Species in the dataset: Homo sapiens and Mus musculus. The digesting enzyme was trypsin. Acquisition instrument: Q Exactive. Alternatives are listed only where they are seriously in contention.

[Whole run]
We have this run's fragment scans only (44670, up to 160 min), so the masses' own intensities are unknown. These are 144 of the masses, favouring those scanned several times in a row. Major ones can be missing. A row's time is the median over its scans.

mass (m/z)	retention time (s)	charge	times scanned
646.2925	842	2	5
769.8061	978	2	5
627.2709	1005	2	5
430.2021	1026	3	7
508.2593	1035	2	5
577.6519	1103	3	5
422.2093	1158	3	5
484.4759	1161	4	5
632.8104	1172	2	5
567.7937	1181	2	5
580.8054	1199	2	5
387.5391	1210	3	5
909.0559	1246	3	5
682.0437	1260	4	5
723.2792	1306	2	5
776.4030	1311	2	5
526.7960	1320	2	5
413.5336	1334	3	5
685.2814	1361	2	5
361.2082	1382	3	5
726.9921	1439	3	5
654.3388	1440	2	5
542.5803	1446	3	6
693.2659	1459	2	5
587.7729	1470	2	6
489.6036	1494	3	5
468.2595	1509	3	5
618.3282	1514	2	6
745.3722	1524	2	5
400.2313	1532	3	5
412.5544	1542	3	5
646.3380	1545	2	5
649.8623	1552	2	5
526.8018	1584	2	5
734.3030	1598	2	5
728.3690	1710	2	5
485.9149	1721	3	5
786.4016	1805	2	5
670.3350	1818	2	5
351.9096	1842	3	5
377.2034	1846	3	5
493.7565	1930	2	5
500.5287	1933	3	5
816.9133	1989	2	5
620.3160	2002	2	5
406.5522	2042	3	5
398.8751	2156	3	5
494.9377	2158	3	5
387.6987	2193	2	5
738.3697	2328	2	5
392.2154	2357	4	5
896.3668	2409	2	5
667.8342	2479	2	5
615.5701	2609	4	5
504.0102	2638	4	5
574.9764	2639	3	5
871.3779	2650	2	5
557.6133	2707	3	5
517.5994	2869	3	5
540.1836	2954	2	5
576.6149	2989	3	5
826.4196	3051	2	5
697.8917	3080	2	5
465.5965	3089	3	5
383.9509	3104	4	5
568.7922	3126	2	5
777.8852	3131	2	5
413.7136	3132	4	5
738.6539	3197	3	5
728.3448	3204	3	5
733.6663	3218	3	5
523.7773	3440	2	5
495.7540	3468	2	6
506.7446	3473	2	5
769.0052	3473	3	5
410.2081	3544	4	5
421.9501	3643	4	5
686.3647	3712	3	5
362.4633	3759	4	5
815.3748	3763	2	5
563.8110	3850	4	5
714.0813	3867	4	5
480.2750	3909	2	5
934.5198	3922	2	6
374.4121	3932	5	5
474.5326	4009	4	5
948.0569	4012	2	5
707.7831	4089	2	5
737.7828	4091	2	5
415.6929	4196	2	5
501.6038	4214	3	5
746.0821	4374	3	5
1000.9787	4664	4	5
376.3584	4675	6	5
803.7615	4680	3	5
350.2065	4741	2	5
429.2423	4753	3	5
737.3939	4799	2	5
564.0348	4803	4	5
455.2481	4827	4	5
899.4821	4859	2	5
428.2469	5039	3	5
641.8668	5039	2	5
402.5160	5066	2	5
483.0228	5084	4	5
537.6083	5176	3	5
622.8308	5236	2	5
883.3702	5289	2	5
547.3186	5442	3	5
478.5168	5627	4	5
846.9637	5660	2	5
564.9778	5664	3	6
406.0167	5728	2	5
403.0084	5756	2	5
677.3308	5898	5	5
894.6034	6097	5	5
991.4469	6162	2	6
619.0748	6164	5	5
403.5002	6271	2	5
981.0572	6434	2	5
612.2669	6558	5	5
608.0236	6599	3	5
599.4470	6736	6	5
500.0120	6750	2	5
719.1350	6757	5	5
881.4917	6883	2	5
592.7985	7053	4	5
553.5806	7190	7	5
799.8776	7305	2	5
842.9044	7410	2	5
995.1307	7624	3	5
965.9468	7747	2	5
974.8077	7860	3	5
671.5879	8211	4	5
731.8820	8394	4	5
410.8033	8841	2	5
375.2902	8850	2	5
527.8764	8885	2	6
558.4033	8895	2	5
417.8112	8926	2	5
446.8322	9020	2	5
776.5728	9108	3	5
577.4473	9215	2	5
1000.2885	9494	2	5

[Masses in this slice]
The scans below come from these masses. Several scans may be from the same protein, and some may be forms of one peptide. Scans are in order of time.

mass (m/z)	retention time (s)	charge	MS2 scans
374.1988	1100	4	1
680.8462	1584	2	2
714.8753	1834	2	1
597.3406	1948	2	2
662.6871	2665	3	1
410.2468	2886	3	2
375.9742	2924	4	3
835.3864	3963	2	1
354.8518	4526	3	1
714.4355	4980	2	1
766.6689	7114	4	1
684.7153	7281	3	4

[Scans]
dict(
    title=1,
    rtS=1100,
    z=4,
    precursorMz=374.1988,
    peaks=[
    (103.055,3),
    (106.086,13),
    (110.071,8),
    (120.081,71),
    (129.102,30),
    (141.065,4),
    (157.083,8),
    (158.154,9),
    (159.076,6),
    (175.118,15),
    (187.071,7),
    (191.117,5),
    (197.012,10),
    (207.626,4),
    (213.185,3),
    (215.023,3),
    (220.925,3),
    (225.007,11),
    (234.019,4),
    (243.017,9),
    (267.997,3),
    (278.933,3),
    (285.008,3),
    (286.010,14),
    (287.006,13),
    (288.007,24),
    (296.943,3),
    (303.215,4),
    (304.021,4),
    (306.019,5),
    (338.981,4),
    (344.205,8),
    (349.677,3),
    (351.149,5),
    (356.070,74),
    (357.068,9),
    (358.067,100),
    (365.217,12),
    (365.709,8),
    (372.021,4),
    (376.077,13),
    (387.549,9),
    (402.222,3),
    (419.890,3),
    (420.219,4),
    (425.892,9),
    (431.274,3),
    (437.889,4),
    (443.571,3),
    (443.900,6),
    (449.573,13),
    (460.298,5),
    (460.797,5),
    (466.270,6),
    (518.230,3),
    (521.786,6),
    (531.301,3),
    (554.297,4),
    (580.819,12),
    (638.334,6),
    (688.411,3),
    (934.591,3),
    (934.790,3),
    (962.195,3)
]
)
First choice: FADTQKDKEQKR (99%)
Ion assignments:
- Imm-F, 120.081
- y1, 175.118
- y11 3+, 449.573
- y9 2+, 580.819
- y9 3+, 387.549
- y10 3+, 425.892
- y8-NH3 2+, 521.786
- y10 2+, 638.334
- y7 2+, 466.270
- a2, 191.117
- y3-NH3 2+, 207.626
- y2, 303.215
- y3, 431.274
- y5, 688.411
- y6 2+, 402.222

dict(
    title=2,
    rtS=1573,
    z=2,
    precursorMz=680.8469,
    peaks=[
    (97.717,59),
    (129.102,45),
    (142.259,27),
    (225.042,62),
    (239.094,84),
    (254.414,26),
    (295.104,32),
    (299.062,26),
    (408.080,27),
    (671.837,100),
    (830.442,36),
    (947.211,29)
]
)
First choice: not identified

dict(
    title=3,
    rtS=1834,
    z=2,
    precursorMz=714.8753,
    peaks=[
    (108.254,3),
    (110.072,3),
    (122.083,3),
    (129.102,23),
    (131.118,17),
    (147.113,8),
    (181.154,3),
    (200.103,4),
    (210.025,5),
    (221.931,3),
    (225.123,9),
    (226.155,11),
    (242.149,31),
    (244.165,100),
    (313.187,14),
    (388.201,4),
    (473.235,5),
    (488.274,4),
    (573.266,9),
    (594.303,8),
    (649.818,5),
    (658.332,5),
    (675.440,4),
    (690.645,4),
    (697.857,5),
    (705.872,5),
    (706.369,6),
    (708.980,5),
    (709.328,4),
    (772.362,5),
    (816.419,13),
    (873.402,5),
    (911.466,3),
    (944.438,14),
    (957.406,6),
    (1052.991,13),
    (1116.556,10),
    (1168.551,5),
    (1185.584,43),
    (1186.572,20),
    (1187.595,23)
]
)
First choice: LQASNVTNKNDPK (99%)
Ion assignments:
- y2, 244.165
- b11, 1185.584
- b2, 242.149
- y11, 1187.595
- y1-H2O, 129.102
- b3, 313.187
- y7, 816.419
- y2-H2O, 226.155
- y10, 1116.556
- b2-NH3, 225.123
- y1, 147.113
- y11 2+, 594.303
- prec-H2O 2+ isotope, 706.369
- b11-NH3, 1168.551
- y4, 473.235
- y12-NH3 2+, 649.818
- prec-H2O 2+, 705.872
- y12 2+, 658.332
- int(QA), 200.103

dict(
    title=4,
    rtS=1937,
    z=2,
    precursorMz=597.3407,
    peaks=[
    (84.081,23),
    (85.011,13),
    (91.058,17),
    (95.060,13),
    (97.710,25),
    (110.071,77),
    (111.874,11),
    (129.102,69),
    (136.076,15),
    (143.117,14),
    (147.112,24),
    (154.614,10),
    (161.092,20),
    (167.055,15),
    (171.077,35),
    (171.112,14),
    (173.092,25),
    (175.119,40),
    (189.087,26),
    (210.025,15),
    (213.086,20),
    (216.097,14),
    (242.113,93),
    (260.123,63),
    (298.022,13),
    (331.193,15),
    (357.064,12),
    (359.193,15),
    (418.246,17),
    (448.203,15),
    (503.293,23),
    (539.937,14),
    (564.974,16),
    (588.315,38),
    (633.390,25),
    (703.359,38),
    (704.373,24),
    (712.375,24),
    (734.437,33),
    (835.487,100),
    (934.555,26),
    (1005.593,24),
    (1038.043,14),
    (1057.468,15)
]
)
First choice: STAVTTSSAKIK (99%)
Ion assignments:
- y8, 835.487
- b3-H2O, 242.113
- y1-H2O, 129.102
- b3, 260.123
- b2-H2O, 171.077
- y7, 734.437
- y9, 934.555
- b2, 189.087
- int(TA), 173.092
- y6, 633.390
- y10, 1005.593
- y1, 147.112
- y10 2+, 503.293
- Imm-K-NH3, 84.081
- a2, 161.092
- y8 2+, 418.246
- b4, 359.193
- int(AV-CO), 143.117
- int(AV), 171.112

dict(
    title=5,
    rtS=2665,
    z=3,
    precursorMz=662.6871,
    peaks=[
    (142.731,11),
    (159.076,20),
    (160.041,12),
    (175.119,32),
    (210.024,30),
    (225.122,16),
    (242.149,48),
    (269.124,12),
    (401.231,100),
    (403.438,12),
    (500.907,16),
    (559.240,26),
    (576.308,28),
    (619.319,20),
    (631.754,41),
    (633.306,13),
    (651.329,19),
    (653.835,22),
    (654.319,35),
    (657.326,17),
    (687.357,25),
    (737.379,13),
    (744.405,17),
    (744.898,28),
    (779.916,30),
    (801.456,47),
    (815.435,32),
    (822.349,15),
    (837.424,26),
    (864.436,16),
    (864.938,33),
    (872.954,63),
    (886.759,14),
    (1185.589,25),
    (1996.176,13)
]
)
Against scan 3, the neutral mass is about 557.30 Da heavier. Recurring here: that scan's b2 and b11. Shifted by that mass, divided by the ion's charge: scan 3's y2 to 801.456 (y7 here), y11 2+ to 872.954 (y16 2+ here).
First choice: LQASNVTNKNDPKSINSR (90%)
Ion assignments:
- y7 2+, 401.231
- y16 2+, 872.954
- b2, 242.149
- y7, 801.456
- y16-NH3 2+ isotope, 864.938
- y1, 175.119
- y5, 576.308
- y15 2+, 837.424
- b11, 1185.589
- y12 2+, 687.357
- int(AS), 159.076
- b2-NH3, 225.122
- y16-NH3 2+, 864.436
- b12-NH3 2+, 633.306

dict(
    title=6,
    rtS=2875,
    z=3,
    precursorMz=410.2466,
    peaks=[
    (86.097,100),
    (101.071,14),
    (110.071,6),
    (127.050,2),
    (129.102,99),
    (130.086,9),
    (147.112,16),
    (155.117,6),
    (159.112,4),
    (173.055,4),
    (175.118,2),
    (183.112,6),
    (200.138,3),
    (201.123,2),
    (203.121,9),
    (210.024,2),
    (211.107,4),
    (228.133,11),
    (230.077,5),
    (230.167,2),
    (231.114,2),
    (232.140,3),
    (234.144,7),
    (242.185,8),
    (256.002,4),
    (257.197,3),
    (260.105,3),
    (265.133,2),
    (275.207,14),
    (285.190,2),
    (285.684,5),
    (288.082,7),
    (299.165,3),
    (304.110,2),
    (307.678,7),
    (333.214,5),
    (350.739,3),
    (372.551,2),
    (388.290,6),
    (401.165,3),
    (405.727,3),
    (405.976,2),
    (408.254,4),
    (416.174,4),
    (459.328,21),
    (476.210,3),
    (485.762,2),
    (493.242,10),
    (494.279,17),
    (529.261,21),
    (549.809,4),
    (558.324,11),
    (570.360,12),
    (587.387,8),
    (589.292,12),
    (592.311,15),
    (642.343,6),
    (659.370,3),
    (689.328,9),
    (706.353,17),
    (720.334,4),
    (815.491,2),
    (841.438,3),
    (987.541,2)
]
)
First choice: LKGDDLQAIKK (99%)
Ion assignments:
- Imm-L/I, 86.097
- y1-H2O, 129.102
- y4, 459.328
- b5, 529.261
- y9 2+, 494.279
- y1, 147.112
- Imm-Q, 101.071
- y2, 275.207
- y5-NH3, 570.360
- y10 2+, 558.324
- y1-NH3, 130.086
- b2, 242.185
- y5, 587.387
- int(GDD), 288.082
- b6, 642.343
- y3, 388.290
- y5-NH3 2+, 285.684
- int(GD), 173.055
- int(KGDD), 416.174
- y10-NH3 2+, 549.809
- y7 2+, 408.254
- b8, 841.438
- y2-H2O, 257.197
- y6 2+, 350.739
- int(GDDL), 401.165
- b5 2+, 265.133
- y4 2+, 230.167
- y7, 815.491
- y9-NH3 2+, 485.762
- y10 3+, 372.551
- y9, 987.541

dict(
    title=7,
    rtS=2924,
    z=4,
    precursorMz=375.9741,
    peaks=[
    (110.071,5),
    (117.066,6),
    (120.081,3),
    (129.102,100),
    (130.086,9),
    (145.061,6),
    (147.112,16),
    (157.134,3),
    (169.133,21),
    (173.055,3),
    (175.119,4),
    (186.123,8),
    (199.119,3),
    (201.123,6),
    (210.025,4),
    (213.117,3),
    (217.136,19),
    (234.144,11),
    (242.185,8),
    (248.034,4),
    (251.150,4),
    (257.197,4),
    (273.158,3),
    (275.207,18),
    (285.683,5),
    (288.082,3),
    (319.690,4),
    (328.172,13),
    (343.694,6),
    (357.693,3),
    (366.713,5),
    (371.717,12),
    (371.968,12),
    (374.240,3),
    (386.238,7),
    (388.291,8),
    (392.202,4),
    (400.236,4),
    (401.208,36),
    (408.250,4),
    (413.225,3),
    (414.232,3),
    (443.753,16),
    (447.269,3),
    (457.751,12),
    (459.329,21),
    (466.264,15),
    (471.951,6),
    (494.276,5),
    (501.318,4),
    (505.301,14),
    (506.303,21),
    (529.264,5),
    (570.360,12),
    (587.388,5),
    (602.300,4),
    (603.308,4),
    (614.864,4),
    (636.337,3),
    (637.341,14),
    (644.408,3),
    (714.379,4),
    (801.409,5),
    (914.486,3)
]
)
Compared with scan 6, the neutral mass is about 272.15 Da heavier. The peaks in common include that scan's y1, y2, y3, y4, y5, y7 2+ and y9 2+. Moved by the same mass, divided by the ion's charge: scan 6's b5 to 801.409 (b8 here), b5 2+ to 401.208 (b8 2+ here), b6 to 914.486 (b9 here).
First choice: SGKLKGDDLQAIKK (99%)
Ion assignments:
- y1-H2O, 129.102
- b8 2+, 401.208
- y4, 459.329
- y2, 275.207
- y1, 147.112
- b9 2+, 457.751
- y5-NH3, 570.360
- prec-NH3 4+ isotope, 371.968
- prec-NH3 4+, 371.717
- y1-NH3, 130.086
- y3, 388.291
- b4, 386.238
- y13 3+, 471.951
- a2, 117.066
- b7 2+, 343.694
- b2, 145.061
- y5-NH3 2+, 285.683
- b8, 801.409
- y5, 587.388
- y9 2+, 494.276
- y2-H2O, 257.197
- b8-H2O 2+, 392.202
- y11 2+, 614.864
- y7 2+, 408.250
- int(GDD), 288.082
- b3, 273.158
- int(LKGD), 414.232
- b9, 914.486

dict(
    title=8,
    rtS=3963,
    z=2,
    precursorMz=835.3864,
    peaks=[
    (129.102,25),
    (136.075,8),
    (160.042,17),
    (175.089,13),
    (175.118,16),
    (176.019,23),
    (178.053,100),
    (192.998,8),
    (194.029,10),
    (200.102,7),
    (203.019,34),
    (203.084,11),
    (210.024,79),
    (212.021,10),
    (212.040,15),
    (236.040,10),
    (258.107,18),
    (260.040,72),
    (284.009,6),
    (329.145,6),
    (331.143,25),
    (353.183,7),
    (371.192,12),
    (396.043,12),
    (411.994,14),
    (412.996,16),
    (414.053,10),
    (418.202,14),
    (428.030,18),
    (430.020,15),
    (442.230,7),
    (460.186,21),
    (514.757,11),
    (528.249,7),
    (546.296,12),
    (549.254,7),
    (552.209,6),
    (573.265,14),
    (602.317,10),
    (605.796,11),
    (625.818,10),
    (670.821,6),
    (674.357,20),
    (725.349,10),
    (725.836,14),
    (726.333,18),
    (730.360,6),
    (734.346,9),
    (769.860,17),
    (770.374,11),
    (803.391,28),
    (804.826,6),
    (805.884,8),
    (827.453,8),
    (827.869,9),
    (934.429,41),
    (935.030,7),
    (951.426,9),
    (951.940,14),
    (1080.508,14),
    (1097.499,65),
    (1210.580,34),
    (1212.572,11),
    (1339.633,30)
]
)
First choice: MAQELYMEQKNER (99%)
Ion assignments:
- y8, 1097.499
- y7, 934.429
- y9, 1210.580
- y10, 1339.633
- y6, 803.391
- b3, 331.143
- b4, 460.186
- y5, 674.357
- y11-NH3 2+ isotope, 726.333
- y12 2+, 769.860
- y1, 175.118
- y3, 418.202
- y11-NH3 2+, 725.836
- b5, 573.265
- a2, 175.089
- int(QEL), 371.192
- y4, 546.296
- b2, 203.084
- y9 2+, 605.796
- y11-H2O 2+, 725.349
- y11 2+, 734.346
- Imm-Y, 136.075
- int(AQEL), 442.230
- y8 2+, 549.254
- int(QEL-H2O), 353.183
- int(AQE), 329.145
- int(YMEQ), 552.209

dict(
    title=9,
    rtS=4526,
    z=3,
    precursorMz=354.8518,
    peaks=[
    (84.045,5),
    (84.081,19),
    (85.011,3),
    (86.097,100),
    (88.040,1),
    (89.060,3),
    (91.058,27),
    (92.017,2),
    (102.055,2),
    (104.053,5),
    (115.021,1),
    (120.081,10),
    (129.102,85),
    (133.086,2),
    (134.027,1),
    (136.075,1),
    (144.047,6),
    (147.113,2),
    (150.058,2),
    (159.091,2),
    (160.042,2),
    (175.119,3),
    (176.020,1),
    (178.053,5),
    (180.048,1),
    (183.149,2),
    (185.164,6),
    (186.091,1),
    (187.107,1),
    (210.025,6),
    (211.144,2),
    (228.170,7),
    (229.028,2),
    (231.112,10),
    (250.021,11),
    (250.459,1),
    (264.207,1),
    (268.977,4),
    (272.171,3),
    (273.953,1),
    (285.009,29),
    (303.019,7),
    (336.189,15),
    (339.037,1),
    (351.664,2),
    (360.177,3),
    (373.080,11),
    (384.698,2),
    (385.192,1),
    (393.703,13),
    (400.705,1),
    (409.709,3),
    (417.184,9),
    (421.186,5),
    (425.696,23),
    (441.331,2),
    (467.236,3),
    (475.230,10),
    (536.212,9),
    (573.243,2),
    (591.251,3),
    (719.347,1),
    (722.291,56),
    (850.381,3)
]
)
First choice: IVKWDRDM (99%)
Ion assignments:
- Imm-L/I, 86.097
- y5, 722.291
- y6 2+, 425.696
- Imm-K-NH3, 84.081
- y7 2+, 475.230
- y6-NH3 2+, 417.184
- y4, 536.212
- int(VK), 228.170
- a2, 185.164
- Imm-M, 104.053
- y3, 421.186
- y6, 850.381
- Imm-W, 159.091
- int(WDRD), 573.243
- y1, 150.058
- Imm-D, 88.040

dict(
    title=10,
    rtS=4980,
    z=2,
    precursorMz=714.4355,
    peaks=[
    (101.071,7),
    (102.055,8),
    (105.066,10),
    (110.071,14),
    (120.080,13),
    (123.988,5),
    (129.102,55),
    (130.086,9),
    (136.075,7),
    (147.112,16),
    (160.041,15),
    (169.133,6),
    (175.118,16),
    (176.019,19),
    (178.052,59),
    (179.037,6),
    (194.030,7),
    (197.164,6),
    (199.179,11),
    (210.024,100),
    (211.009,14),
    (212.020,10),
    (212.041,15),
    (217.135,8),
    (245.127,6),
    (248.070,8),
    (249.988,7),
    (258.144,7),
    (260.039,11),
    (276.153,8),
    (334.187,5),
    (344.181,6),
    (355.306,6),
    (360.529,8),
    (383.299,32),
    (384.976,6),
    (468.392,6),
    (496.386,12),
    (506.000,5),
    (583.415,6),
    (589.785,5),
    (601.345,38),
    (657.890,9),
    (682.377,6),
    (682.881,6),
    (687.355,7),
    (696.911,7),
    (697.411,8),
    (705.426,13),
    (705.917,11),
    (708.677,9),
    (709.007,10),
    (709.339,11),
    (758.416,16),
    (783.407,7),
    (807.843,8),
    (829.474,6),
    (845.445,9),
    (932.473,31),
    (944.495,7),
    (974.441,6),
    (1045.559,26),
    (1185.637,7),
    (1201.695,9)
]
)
First choice: ILPRSDYIIIPK (90%)
Ion assignments:
- y1-H2O, 129.102
- y10 2+, 601.345
- y1, 147.112
- prec-H2O 2+, 705.426
- prec-NH3 2+, 705.917
- a2, 199.179
- y1-NH3, 130.086
- y11 2+, 657.890
- y10, 1201.695
- b7, 845.445
- Imm-Y, 136.075
- y5, 583.415
- b6, 682.377

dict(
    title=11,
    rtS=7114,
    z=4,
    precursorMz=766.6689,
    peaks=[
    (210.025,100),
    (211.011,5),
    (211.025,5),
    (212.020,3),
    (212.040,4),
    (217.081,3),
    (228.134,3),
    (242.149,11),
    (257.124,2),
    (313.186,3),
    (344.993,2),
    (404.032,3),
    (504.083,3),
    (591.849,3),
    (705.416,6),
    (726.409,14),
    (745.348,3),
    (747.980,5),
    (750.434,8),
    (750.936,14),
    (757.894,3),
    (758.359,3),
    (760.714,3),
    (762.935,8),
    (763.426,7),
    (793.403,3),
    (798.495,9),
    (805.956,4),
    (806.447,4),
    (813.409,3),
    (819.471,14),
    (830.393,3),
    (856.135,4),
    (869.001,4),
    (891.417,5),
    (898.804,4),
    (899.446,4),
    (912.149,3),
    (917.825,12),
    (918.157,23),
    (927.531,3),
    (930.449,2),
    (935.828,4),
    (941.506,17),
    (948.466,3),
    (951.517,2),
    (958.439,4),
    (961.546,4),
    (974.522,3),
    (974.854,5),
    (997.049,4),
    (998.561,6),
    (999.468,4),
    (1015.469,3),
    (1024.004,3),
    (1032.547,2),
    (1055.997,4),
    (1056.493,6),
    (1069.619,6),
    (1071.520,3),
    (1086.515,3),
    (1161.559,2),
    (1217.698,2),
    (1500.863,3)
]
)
First choice: AAVAGEDGRMIAGQVLDINLAAEPKVNRGK (90%)
Ion assignments:
- y26 3+ isotope, 918.157
- y27 3+, 941.506
- y15 2+, 819.471
- y26 3+, 917.825
- b3, 242.149
- y7, 798.495
- y14 2+, 762.935
- y9, 998.561
- y10, 1069.619
- y13 2+, 705.416
- y28 3+ isotope, 974.854
- y16 2+, 869.001
- y19 2+, 997.049
- y18 2+, 961.546
- b10, 958.439
- y25 3+, 898.804
- b4, 313.186
- int(VAG), 228.134
- b11, 1071.520
- y8, 927.531
- y11 2+, 591.849
- y28 3+, 974.522
- int(AGQ), 257.124
- a10, 930.449

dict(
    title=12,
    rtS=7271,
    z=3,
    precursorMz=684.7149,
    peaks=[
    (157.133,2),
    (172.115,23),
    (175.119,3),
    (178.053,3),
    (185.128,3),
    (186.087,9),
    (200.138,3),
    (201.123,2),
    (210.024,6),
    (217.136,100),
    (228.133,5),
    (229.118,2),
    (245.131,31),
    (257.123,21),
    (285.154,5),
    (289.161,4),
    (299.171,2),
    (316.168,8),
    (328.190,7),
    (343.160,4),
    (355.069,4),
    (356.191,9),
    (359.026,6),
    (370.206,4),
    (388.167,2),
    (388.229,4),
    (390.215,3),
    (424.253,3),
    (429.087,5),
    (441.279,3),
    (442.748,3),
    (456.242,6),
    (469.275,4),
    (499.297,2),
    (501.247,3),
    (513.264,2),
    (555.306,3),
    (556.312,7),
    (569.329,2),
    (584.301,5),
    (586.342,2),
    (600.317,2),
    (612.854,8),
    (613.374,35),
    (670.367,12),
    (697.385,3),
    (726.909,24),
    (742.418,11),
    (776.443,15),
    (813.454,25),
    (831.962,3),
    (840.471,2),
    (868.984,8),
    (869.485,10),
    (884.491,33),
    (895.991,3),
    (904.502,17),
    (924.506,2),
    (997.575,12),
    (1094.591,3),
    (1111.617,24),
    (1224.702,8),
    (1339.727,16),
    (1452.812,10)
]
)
First choice: MIAGQVLDINLAAEPKVNR (99%)
Ion assignments:
- a2, 217.136
- y5, 613.374
- y8, 884.491
- b2, 245.131
- y7, 813.454
- y13 2+, 726.909
- y10, 1111.617
- int(AGQ), 257.123
- y17 2+, 904.502
- y12, 1339.727
- y14 2+, 776.443
- y12 2+, 670.367
- y9, 997.575
- y6, 742.418
- y13, 1452.812
- y16 2+ isotope, 869.485
- int(GQ), 186.087
- int(AGQV), 356.191
- y11 2+, 612.854
- y11, 1224.702
- y16 2+, 868.984
- b3, 316.168
- y10 2+, 556.312
- int(QVLD), 456.242
- int(GQV), 285.154
- int(QV), 228.133
- y2, 289.161
- int(IAGQ), 370.206
- int(DIN), 343.160
- y3, 388.229
- y17-NH3 2+, 895.991
- y1, 175.119
- b5, 501.247
- y15-NH3 2+, 831.962
- y8 2+, 442.748
- int(QV-CO), 200.138
- y10-NH3, 1094.591
- int(IA), 185.128
- y15 2+, 840.471
- int(LD), 229.118
- int(LD-CO), 201.123
- int(IA-CO), 157.133
- b6, 600.317
- int(NLA), 299.171

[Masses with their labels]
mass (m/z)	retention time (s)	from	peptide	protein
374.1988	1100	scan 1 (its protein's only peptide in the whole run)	FADTQKDKEQKR	CELF1 (rests on one peptide)
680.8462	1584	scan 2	not assigned	-
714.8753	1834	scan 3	LQASNVTNKNDPK	RALY
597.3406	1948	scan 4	STAVTTSSAKIK	RALY
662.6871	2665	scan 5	LQASNVTNKNDPKSINSR	RALY
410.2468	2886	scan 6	LKGDDLQAIKK	HNRNPC
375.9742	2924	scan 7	SGKLKGDDLQAIKK	HNRNPC
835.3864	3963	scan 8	MAQELYMEQKNER	EIF3B
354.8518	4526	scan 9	IVKWDRDM	B2M
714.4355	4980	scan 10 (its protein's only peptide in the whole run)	ILPRSDYIIIPK	HMGXB3 (rests on one peptide)
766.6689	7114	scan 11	AAVAGEDGRMIAGQVLDINLAAEPKVNRGK	HNRNPC
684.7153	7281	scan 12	MIAGQVLDINLAAEPKVNR	HNRNPC

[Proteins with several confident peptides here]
- Scans 3, 4 and 5: 3 peptides of RNA-binding protein Raly (RALY, Q9UKM9). These scans cover residues 5-22 and 170-181 of its 306 residues.
- Scans 6, 7, 11 and 12: 4 peptides of Heterogeneous nuclear ribonucleoproteins C1/C2 (HNRNPC, P07910). These scans cover residues 65-94 and 185-198 of its 306 residues.